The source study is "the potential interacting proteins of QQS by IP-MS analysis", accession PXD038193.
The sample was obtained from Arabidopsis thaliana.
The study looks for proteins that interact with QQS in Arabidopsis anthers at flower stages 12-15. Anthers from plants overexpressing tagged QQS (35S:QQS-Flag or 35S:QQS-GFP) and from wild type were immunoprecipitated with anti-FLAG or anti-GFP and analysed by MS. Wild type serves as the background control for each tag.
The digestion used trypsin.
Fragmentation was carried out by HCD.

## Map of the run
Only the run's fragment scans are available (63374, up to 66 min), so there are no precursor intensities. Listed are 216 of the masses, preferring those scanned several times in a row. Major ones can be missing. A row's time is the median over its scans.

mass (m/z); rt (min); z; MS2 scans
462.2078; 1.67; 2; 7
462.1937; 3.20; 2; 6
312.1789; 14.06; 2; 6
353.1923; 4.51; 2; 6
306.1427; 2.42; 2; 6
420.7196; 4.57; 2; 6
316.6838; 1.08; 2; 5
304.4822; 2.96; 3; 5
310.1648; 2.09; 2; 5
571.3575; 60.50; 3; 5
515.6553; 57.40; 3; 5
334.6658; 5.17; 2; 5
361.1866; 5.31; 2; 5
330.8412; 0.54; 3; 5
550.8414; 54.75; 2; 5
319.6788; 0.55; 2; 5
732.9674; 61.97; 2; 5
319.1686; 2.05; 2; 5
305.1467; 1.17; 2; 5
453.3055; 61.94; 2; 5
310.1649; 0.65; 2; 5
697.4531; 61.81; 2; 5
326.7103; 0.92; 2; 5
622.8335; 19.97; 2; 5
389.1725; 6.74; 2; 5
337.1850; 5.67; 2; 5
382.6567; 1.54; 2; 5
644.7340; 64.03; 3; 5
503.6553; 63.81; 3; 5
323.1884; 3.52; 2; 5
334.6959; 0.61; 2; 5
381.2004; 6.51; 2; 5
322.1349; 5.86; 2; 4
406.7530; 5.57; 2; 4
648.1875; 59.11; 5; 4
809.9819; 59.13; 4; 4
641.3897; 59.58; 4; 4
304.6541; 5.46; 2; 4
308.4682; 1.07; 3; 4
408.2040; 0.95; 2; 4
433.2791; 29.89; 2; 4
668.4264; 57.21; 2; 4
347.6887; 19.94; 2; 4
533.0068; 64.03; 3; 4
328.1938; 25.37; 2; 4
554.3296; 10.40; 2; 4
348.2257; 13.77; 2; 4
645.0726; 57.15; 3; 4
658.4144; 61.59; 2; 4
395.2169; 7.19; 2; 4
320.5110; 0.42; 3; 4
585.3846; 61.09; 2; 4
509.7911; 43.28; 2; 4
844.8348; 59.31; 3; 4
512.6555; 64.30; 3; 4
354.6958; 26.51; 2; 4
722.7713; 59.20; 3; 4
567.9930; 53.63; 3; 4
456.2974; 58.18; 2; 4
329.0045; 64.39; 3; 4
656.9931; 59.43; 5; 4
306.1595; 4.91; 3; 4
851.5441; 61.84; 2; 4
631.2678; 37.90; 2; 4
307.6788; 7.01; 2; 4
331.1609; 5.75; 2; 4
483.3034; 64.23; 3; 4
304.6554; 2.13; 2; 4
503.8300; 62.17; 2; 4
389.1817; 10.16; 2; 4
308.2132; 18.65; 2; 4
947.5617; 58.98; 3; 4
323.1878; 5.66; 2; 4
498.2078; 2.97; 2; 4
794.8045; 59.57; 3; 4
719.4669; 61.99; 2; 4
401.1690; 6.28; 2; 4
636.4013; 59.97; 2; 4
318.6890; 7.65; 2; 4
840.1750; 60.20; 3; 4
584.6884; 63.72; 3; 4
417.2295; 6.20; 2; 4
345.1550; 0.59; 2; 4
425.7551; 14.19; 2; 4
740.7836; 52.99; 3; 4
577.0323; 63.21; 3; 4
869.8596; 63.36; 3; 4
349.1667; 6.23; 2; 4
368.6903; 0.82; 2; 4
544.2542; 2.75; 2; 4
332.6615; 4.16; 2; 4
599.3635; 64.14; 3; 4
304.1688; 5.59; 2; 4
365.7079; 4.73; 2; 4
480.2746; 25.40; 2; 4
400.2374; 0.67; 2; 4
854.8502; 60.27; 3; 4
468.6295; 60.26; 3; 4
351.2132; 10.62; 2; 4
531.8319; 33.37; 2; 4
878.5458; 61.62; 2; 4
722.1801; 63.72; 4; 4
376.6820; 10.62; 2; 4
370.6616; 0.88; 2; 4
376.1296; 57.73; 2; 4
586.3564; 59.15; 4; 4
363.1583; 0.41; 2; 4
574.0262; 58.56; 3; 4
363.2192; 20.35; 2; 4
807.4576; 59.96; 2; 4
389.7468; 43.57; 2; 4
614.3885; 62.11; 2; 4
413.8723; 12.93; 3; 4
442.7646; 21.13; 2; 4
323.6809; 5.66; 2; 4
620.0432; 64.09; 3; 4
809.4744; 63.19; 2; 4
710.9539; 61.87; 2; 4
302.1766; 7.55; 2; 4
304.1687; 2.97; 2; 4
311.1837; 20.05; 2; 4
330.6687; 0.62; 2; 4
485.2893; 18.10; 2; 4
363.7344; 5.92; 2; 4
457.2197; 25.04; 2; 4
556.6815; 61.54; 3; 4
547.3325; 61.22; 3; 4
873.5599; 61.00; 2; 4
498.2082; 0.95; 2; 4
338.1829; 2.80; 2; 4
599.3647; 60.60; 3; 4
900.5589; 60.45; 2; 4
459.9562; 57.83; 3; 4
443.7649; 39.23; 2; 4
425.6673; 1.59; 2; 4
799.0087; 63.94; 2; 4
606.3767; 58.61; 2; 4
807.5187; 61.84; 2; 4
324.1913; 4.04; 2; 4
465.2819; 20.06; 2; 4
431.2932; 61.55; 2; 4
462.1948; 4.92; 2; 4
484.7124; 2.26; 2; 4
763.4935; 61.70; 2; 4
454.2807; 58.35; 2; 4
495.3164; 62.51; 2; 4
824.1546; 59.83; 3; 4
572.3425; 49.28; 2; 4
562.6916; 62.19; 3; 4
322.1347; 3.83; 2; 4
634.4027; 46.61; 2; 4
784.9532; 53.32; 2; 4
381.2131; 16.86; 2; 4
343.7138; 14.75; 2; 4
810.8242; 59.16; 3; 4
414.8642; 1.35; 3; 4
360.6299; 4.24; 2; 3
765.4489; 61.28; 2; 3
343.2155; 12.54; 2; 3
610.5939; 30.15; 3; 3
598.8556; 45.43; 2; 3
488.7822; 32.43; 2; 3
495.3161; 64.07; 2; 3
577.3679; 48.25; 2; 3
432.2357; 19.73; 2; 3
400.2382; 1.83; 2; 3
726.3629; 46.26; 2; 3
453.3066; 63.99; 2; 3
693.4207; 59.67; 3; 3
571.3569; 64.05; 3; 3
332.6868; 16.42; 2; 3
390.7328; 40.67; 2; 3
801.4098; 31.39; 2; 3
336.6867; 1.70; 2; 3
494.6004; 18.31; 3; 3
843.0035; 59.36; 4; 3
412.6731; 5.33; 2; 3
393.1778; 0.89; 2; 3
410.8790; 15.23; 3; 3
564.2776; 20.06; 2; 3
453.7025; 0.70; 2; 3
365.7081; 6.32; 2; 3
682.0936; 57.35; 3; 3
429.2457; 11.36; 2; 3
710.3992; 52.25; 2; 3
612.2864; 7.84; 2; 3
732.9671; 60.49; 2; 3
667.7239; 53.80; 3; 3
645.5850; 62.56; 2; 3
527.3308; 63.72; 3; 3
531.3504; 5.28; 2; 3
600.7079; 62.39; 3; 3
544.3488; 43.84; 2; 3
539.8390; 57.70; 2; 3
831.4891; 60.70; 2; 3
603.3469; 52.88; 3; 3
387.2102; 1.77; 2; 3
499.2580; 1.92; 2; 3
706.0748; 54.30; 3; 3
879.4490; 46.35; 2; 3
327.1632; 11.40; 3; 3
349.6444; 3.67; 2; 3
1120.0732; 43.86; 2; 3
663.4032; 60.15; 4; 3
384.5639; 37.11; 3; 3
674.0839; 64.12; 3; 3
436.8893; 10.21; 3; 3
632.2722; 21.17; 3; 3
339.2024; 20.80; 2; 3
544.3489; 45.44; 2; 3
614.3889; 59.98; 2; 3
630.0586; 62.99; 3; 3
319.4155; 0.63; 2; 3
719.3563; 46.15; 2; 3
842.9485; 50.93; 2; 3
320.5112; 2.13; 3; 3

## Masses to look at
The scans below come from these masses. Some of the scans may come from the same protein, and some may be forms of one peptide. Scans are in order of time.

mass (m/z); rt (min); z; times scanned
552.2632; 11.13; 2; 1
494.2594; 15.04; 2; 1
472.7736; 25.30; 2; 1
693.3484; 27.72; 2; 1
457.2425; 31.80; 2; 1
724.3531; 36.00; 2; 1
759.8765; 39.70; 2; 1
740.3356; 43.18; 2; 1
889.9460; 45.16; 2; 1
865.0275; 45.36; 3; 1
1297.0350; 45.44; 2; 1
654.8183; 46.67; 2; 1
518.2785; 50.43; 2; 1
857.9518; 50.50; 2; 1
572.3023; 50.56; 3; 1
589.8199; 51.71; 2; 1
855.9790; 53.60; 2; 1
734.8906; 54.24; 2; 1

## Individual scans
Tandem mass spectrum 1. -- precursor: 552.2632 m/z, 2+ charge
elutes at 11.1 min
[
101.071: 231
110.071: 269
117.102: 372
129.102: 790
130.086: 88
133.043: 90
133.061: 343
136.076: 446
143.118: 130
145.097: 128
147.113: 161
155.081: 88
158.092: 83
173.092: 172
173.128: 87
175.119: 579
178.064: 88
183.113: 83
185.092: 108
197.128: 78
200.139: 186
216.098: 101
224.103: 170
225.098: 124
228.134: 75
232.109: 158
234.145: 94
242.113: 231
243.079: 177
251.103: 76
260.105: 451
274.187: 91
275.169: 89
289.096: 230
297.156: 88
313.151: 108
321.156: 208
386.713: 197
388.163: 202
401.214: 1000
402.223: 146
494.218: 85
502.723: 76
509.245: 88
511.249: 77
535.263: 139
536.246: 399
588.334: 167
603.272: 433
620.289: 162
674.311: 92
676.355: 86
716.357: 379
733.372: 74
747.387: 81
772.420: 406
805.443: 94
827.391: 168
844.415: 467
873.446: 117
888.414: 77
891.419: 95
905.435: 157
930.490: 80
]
Putative peptide: VC[Carbamidomethyl]QISDPER [secure, 99%]
Peak identities: y1 175.119, y3 401.214, y5 603.272, y6 716.357, y7 844.415, y8++ 502.723, b2 260.105, b3 388.163, y1-NH3 158.092, y7-NH3 827.391, y8-NH3++ 494.218, a2 232.109, Imm-Q 101.071, Imm-C(cam) 133.043

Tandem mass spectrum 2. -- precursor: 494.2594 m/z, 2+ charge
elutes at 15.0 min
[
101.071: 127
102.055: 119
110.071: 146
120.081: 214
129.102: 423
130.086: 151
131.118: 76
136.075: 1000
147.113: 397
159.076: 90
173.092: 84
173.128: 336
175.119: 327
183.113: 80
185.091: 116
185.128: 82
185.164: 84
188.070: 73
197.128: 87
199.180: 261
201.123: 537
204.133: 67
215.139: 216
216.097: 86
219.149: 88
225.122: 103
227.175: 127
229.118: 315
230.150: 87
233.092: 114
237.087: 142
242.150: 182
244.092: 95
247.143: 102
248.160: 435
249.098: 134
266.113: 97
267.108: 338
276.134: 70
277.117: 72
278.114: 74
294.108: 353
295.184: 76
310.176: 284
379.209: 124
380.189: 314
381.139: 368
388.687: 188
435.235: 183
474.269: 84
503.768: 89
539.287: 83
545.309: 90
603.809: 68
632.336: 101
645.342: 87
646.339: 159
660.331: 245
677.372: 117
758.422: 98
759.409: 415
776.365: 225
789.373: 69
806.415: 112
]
Putative peptide: VEVGEGIER [probable, 95%]
Peak identities: y1 175.119, y4 474.269, y6 660.331, b2 229.118, b3-H2O 310.176, a2 201.123, Imm-E 102.055

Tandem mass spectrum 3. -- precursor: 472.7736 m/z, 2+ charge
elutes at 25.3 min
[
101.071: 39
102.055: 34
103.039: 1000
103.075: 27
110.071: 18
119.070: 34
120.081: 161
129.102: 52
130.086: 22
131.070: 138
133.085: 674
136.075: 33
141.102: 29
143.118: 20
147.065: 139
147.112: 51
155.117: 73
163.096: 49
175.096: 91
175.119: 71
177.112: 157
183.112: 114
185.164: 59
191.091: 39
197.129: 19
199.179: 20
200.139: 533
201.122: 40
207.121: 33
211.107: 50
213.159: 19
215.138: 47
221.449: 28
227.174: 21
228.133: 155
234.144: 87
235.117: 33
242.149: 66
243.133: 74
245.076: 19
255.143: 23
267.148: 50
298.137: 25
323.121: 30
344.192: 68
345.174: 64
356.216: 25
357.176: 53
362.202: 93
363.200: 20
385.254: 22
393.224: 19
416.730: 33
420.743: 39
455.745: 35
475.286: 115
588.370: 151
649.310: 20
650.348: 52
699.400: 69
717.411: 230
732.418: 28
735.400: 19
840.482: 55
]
Putative peptide: NLELLQSK [secure, 99%]
Peak identities: y1 147.112, y2 234.144, y3 362.202, y4 475.286, y5 588.370, y6 717.411, b2 228.133, b3 357.176, y1-H2O 129.102, y1-NH3 130.086, y3-H2O 344.192, y3-NH3 345.174, y6-H2O 699.400, b2-NH3 211.107, a2 200.139, internal LEL 356.216, Imm-Q 101.071, Imm-E 102.055

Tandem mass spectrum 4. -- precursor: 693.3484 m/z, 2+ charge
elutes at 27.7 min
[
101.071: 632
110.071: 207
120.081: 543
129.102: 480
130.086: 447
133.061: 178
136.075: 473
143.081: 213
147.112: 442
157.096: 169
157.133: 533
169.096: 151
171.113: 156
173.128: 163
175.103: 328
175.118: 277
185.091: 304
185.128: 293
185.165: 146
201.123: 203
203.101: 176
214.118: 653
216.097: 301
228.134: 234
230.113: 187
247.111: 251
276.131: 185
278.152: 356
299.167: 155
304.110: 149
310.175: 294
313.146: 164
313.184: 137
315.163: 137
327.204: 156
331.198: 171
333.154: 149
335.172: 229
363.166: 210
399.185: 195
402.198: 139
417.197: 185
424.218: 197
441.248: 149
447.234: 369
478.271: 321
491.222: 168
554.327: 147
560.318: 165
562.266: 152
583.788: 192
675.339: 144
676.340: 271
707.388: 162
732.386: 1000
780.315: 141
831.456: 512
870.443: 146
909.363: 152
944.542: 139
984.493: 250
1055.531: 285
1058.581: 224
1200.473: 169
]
Putative peptide: TTQANYFLHYK [secure, 99%]
Peak identities: y1 147.112, y2 310.175, y3 447.234, y4 560.318, y5 707.388, y6 870.443, y7 984.493, y8 1055.531, b2 203.101, b4 402.198, y1-H2O 129.102, y1-NH3 130.086, y9-NH3++ 583.788, b2-H2O 185.091, b3-H2O 313.146, Imm-Q 101.071, Imm-H 110.071, Imm-F 120.081, Imm-Y 136.075

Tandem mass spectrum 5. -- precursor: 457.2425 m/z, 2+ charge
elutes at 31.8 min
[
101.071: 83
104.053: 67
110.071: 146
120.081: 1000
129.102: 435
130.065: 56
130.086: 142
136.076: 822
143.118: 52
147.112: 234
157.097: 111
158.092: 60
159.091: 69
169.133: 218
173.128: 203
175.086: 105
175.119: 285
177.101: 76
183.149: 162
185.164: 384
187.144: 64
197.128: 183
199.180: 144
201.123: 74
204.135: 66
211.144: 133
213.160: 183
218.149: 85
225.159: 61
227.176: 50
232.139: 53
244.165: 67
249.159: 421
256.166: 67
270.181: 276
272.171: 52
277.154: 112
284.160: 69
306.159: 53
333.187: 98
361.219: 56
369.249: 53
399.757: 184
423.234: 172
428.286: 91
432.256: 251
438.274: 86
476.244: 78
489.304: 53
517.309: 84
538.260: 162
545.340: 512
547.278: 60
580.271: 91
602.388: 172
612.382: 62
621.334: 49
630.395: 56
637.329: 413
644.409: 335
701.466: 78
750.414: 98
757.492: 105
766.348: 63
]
Putative peptide: YLVDFTR [secure, 98%]
Peak identities: y1 175.119, y3 423.234, y4 538.260, y5 637.329, y6 750.414, b2 277.154, y1-NH3 158.092, a2 249.159, Imm-F 120.081, Imm-Y 136.076

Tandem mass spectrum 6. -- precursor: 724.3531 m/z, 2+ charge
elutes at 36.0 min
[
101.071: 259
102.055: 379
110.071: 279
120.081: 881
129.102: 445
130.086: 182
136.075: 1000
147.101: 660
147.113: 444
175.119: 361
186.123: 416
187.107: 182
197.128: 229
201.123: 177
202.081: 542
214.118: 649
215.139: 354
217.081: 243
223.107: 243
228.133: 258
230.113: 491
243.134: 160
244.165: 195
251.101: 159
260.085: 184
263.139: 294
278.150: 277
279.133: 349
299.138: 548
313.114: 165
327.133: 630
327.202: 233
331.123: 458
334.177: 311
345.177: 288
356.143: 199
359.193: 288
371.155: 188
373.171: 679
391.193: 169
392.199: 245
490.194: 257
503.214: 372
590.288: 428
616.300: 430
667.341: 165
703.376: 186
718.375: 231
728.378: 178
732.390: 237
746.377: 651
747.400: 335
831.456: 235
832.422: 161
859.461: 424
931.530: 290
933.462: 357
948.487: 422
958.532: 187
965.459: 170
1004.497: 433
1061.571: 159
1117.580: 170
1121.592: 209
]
Putative peptide: NSELATELENATR [secure, 99%]
Peak identities: y1 175.119, y5 590.288, y6 703.376, y7 832.422, y8 933.462, y9 1004.497, y10 1117.580, y12++ 667.341, b2 202.081, b3 331.123, b6 616.300, b3-H2O 313.114, Imm-E 102.055

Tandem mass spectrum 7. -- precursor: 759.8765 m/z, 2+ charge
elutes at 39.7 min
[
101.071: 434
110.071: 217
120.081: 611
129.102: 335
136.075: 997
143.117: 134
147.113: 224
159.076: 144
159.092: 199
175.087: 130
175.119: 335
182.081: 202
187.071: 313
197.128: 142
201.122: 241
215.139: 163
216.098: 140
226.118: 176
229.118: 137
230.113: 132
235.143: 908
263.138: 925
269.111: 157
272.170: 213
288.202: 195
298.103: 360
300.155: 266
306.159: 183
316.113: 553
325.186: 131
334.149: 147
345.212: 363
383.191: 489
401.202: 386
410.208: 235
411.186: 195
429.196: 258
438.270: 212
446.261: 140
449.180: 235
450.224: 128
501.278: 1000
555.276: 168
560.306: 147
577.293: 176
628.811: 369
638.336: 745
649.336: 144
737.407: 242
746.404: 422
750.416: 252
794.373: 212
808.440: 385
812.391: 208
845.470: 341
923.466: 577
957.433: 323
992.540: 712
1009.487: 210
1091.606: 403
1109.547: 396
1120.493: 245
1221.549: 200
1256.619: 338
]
Putative peptide: YVFWDAVHPTQR [secure, 99%]
Peak identities: y1 175.119, y4 501.278, y5 638.336, y6 737.407, y7 808.440, y8 923.466, y9 1109.547, y9++ 555.276, y10 1256.619, y10++ 628.811, b2 263.138, b3 410.208, a2 235.143, internal DA-CO 159.076, internal DA 187.071, internal TQ 230.113, internal FWD 449.180, Imm-Q 101.071, Imm-H 110.071, Imm-F 120.081, Imm-Y 136.075, Imm-W 159.092
Further peaks fit a co-eluting peptide: EADIVFVSVNTPTK, charge 2, m/z 760.40; its peaks: y1 147.113, b3 316.113, y3 345.212, b4 429.196, y4 446.261, y5 560.306, y7 746.404, y8 845.470, y9 992.540, y10 1091.606

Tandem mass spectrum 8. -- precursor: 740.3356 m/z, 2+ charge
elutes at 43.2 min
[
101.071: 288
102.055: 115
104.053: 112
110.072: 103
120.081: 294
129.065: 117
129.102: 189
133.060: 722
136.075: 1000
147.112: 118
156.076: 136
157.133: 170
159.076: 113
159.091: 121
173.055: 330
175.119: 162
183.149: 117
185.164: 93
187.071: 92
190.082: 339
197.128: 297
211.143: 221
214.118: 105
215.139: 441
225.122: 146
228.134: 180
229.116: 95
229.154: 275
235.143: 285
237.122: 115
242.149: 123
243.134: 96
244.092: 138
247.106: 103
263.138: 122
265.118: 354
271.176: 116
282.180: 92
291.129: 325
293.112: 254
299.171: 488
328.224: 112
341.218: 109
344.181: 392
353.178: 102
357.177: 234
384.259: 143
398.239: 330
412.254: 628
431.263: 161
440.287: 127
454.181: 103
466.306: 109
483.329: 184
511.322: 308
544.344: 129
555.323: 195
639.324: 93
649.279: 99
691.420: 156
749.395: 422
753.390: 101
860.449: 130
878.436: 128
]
Putative peptide: YELNEIYTYTGN [favoured, 65%]; something unlisted [outside chance, 35%]
Peak identities: y1 133.060, y2 190.082, y3 291.129, b2 293.112, b5 649.279, y2-NH3 173.055, a2 265.118, internal ELN 357.177, Imm-E 102.055, Imm-Y 136.075

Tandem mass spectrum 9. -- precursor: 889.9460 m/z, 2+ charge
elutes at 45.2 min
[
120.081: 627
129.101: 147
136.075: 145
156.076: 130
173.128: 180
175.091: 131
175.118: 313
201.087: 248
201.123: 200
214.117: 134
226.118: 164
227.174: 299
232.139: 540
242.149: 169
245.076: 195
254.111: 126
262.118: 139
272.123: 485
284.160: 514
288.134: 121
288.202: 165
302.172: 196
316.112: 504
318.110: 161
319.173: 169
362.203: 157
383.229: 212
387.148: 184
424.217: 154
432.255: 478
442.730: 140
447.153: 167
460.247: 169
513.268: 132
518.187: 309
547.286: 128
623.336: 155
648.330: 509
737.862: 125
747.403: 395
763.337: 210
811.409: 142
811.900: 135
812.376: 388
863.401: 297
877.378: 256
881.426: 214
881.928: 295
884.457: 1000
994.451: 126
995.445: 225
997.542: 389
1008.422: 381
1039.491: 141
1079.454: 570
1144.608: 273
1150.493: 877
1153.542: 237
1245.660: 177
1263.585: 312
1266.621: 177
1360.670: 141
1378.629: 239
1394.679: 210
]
Putative peptide: EAALGALNNISSFEGSAK [probable, 90%]
Peak identities: y4 362.203, y8 812.376, y10 1039.491, y11 1153.542, y12 1266.621, y14 1394.679, b2 201.087, b3 272.123, b6 513.268, y1-H2O 129.101, y2-NH3 201.123, b3-H2O 254.111, b5-H2O 424.217, parent-NH3++ 881.426, internal ALG 242.149, Imm-F 120.081, parent-NH3++ isotope 881.928
Further peaks fit a co-eluting peptide: AMDEAIAAMNGMDLDGR, charge 2, m/z 890.89; its peaks: y1 175.118, y2 232.139, b3 318.110, b4 447.153, y4 460.247, b5 518.187, y7 763.337, y8 877.378, y9 1008.422, y10 1079.454, y11 1150.493, y12 1263.585

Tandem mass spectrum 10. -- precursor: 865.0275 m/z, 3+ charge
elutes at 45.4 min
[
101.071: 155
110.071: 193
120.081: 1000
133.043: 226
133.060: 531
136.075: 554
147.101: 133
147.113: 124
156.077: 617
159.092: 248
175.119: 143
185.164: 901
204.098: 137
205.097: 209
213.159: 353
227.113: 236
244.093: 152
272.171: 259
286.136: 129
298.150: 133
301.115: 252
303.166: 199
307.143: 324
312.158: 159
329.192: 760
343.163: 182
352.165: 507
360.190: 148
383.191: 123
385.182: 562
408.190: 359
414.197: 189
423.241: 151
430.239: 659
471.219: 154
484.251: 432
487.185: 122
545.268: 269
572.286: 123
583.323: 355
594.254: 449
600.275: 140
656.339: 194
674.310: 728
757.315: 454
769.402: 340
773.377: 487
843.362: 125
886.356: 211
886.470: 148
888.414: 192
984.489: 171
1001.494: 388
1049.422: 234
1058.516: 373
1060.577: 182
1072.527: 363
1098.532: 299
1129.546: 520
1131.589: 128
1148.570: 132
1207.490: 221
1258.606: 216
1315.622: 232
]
Putative peptide: FGFVEASLGC[Carbamidomethyl]C[Carbamidomethyl]GTGTYEYGETC[Carbamidomethyl]K [probable, 90%]
Peak identities: y1 147.113, y2 307.143, y3 408.190, y5 594.254, y6 757.315, y7 886.356, y8 1049.422, y10 1207.490, b2 205.097, b3 352.165, Imm-F 120.081, Imm-C(cam) 133.043, Imm-Y 136.075

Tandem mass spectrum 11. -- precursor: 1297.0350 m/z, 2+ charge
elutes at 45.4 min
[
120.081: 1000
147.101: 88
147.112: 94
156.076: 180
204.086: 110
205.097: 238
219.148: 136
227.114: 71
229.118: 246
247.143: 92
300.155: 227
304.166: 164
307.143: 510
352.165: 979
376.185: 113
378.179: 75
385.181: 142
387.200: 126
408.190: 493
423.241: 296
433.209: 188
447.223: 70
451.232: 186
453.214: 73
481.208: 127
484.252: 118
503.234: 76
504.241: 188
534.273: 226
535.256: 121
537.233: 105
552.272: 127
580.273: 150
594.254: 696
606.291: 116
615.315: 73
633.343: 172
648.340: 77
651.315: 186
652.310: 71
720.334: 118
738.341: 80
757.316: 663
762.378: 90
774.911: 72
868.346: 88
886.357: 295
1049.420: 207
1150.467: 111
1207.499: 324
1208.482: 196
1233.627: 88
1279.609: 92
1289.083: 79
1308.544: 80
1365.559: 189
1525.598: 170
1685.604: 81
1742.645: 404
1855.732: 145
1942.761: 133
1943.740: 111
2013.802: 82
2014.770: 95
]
Same neutral mass as scan 10, in a different charge state and at about the same time. Shared peaks include scan 10's y1, y2, y3, y5, y6, y7, y8 and y10.
Putative peptide: FGFVEASLGC[Carbamidomethyl]C[Carbamidomethyl]GTGTYEYGETC[Carbamidomethyl]K [secure, 99%]
Peak identities: y1 147.112, y2 307.143, y3 408.190, y4 537.233, y5 594.254, y6 757.316, y7 886.357, y8 1049.420, y9 1150.467, y10 1207.499, y11 1308.544, y12 1365.559, y13 1525.598, y14 1685.604, y15 1742.645, y16 1855.732, y17 1942.761, y18 2013.802, b2 205.097, b3 352.165, b4 451.232, b5 580.273, b6 651.315, b7 738.341, y7-H2O 868.346, b7-H2O 720.334, a4 423.241, internal FV-CO 219.148, internal VE 229.118, internal FV 247.143, internal VEA 300.155, internal GFV 304.166, internal FVE 376.185, internal GFVE 433.209, internal FVEA 447.223, Imm-F 120.081

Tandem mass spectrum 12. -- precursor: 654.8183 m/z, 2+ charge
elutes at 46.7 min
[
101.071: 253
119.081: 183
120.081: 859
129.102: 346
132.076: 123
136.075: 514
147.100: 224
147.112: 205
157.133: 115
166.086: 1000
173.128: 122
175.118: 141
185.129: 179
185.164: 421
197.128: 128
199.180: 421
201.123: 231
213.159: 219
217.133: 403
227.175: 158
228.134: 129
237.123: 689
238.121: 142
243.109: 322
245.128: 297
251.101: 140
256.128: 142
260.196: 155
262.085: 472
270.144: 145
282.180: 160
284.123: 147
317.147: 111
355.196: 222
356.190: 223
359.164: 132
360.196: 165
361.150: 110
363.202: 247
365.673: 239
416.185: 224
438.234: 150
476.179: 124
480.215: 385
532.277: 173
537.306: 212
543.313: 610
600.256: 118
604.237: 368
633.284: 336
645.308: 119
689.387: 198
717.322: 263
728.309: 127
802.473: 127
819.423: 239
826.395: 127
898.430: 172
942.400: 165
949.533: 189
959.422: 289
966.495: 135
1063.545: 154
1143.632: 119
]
Putative peptide: TC[Carbamidomethyl]VDQLNQIAF [secure, 99%]
Peak identities: y1 166.086, y2 237.123, b2 262.085, b3 361.150, b4 476.179, b5 604.237, b6 717.322, b8 959.422, b8-NH3 942.400, internal QLN 356.190, Imm-Q 101.071, Imm-F 120.081

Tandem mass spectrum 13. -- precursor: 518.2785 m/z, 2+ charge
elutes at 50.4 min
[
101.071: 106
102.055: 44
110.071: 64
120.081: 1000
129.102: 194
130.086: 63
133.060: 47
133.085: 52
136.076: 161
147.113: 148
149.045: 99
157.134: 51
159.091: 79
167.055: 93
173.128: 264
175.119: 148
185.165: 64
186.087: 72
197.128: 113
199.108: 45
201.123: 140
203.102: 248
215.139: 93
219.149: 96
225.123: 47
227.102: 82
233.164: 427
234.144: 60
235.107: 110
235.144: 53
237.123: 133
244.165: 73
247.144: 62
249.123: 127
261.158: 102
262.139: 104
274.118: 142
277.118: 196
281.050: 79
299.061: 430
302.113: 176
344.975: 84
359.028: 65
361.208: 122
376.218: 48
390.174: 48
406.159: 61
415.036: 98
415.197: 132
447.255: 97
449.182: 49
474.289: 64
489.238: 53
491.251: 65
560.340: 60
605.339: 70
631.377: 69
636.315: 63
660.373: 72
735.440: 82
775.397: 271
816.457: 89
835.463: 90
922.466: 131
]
Putative peptide: LFDWLVDK [probable, 90%]; LFDWIVDK [outside chance, 5%]
The sequence fits with Ile and with Leu.
Peak identities, assuming the first: y1 147.113, y2 262.139, y3 361.208, y4 474.289, y5 660.373, y6 775.397, y7 922.466, b2 261.158, y1-H2O 129.102, y1-NH3 130.086, a2 233.164, internal DWL 415.197, internal FDW 449.182, Imm-F 120.081, Imm-W 159.091

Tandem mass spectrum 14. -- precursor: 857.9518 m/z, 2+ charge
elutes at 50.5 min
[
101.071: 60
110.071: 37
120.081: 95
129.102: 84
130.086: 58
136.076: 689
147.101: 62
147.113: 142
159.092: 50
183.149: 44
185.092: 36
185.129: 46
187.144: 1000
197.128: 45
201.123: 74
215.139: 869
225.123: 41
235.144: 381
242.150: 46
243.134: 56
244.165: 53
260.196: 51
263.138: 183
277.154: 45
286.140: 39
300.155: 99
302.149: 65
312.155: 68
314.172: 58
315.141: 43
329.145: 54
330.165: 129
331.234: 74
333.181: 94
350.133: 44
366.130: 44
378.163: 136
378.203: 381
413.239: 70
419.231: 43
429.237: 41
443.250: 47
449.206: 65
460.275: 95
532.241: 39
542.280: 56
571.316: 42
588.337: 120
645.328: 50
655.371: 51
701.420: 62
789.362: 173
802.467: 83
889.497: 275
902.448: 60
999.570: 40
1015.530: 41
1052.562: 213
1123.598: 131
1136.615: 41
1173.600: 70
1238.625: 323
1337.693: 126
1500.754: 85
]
Putative peptide: TIYVDAYSTIQEAIK [secure, 99%]
Peak identities: y1 147.113, y2 260.196, y3 331.234, y4 460.275, y5 588.337, y6 701.420, y7 802.467, y8 889.497, y9 1052.562, y10 1123.598, y11 1238.625, y12 1337.693, y13 1500.754, b2 215.139, b3 378.203, y1-H2O 129.102, y1-NH3 130.086, y4-NH3 443.250, b2-H2O 197.128, b6-H2O 645.328, a2 187.144, internal AI 185.129, internal YV-CO 235.144, internal IQ 242.150, internal YV 263.138, internal IY 277.154, internal VDA 286.140, internal EAI 314.172, internal QEA 329.145, internal DAY 350.133, internal YVD 378.163, internal YVDA 449.206, Imm-Q 101.071, Imm-Y 136.076

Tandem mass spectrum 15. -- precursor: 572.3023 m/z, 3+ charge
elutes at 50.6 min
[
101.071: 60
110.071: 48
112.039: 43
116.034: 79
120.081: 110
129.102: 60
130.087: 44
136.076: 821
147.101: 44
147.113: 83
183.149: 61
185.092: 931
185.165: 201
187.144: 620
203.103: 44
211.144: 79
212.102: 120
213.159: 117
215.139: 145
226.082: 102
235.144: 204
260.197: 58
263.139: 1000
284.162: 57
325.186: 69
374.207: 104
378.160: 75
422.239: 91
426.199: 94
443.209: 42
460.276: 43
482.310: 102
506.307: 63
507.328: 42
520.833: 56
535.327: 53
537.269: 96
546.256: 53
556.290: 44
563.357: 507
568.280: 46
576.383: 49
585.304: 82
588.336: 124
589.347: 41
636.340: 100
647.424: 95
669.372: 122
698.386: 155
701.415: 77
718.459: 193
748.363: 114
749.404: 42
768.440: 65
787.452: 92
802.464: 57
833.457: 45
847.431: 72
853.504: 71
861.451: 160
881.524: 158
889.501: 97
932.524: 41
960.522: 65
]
Same neutral mass as scan 14, at another charge and at about the same time. Shared peaks include that scan's b2, y1, y2, y4, y5, y6, y7 and y8.
Putative peptide: TIYVDAYSTIQEAIK [secure, 99%]
Peak identities: y1 147.113, y2 260.197, y4 460.276, y5 588.336, y6 701.415, y7 802.464, y8 889.501, b2 215.139, y1-H2O 129.102, y1-NH3 130.087, a2 187.144, Imm-Q 101.071, Imm-Y 136.076

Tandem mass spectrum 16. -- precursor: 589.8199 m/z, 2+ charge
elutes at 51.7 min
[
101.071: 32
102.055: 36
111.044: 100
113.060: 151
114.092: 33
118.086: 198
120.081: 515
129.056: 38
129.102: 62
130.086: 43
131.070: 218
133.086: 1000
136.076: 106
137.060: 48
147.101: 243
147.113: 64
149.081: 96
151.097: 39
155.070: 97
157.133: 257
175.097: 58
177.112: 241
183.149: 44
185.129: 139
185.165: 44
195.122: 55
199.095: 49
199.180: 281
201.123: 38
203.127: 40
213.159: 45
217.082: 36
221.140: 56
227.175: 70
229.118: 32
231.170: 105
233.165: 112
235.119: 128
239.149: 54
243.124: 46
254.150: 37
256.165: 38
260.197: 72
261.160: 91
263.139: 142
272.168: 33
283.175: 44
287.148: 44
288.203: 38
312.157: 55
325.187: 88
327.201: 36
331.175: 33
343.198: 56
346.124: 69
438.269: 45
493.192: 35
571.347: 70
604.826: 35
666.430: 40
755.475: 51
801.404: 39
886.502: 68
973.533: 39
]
Putative peptide: AIASISEEFLV [secure, 99%]
Peak identities: y1 118.086, y2 231.170, b2 185.129, b3 256.165, b4 343.198, b8 801.404, y2-H2O 213.159, b4-H2O 325.187, b5-H2O 438.269, a2 157.133, internal SEE 346.124, internal SEEF 493.192, Imm-E 102.055, Imm-F 120.081

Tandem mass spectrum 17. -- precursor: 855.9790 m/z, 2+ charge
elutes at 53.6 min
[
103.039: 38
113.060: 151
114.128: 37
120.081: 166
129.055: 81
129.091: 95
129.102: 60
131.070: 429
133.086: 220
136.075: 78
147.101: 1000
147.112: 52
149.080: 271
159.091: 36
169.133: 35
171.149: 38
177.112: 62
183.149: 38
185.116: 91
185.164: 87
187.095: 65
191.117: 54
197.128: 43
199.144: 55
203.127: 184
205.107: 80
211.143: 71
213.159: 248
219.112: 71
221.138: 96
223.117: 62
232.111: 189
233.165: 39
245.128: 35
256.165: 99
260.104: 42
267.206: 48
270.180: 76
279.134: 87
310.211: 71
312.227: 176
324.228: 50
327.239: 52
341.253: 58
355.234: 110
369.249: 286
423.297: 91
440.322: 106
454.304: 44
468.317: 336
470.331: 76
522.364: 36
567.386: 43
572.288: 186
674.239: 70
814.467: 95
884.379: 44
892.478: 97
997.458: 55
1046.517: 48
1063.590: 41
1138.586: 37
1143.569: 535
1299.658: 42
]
Putative peptide: LVVVGVPPMGC[Carbamidomethyl]MPLIK isolated at M+1 [secure, 99%]
Peak identities: y1 147.112, y4 470.331, y9 1046.517, y10 1143.569, y10++ 572.288, y12 1299.658, b2 213.159, b3 312.227, b5 468.317, b6 567.386, y1-H2O 129.102, a2 185.164, a5 440.322, internal VVG 256.165, internal PLI 324.228, internal VVVG 355.234

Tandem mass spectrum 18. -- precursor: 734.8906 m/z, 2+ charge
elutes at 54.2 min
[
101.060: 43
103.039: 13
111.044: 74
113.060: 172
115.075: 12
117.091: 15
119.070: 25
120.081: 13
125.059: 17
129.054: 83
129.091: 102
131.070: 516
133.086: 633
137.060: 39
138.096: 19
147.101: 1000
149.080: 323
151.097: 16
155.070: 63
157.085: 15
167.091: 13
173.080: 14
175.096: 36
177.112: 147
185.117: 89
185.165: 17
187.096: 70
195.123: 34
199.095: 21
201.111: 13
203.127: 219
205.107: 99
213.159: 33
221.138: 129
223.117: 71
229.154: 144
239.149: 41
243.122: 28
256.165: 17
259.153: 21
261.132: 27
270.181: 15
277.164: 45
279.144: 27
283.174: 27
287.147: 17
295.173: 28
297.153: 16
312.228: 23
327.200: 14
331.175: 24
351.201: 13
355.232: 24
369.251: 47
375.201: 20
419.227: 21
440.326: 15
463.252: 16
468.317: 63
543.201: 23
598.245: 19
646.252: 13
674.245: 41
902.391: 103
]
Putative peptide: LVVVGVPPMGC[Carbamidomethyl]MPL [uncertain, 55%]; something unlisted [uncertain, 45%]
Peak identities: y2 229.154, y8 902.391, b2 213.159, b3 312.228, b5 468.317, a2 185.165

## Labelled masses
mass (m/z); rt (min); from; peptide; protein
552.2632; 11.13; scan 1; VC[Carbamidomethyl]QISDPER; XI-K (or a close relative)
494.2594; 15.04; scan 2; VEVGEGIER; EFTS
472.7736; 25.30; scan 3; NLELLQSK; At5g45950
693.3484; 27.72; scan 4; TTQANYFLHYK; At5g45950
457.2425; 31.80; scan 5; YLVDFTR; At5g45950
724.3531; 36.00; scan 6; NSELATELENATR; XI-K
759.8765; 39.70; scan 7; YVFWDAVHPTQR; At5g45950
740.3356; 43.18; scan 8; YELNEIYTYTGN (uncertain); XI-K (or a close relative), if the peptide is right
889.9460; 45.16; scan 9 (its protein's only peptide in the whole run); EAALGALNNISSFEGSAK; PUB43 (rests on one peptide)
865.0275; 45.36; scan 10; FGFVEASLGC[Carbamidomethyl]C[Carbamidomethyl]GTGTYEYGETC[Carbamidomethyl]K; At5g45950
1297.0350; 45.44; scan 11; FGFVEASLGC[Carbamidomethyl]C[Carbamidomethyl]GTGTYEYGETC[Carbamidomethyl]K; At5g45950
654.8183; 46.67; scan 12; TC[Carbamidomethyl]VDQLNQIAF; At5g45950
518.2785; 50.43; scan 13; LFDWLVDK; XI-K (or a close relative)
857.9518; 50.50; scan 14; TIYVDAYSTIQEAIK; At5g45950
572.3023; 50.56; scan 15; TIYVDAYSTIQEAIK; At5g45950
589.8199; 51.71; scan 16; AIASISEEFLV; At5g45950
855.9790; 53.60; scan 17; LVVVGVPPMGC[Carbamidomethyl]MPLIK isolated at M+1; At5g45950
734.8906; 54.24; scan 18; LVVVGVPPMGC[Carbamidomethyl]MPL (uncertain); At5g45950, if the peptide is right

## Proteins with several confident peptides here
- Scans 1, 6 and 13: 3 peptides of Myosin-17 (XI-K, F4K5J1). These scans cover residues 244-252, 408-415 and 1010-1022 of its 1531 residues. 2 of the peptides could also come from a close relative. Scan 8 may belong here too.
- Scans 3, 4, 5, 7, 10, 11, 12, 14, 15, 16 and 17: 9 peptides of GDSL esterase/lipase At5g45950 (At5g45950, Q9FJ41). These scans cover residues 140-150, 184-190, 222-237, 244-254, 263-270, 275-289, 294-316, 327-338 and 347-357 of its 357 residues. Scan 18 may belong here too.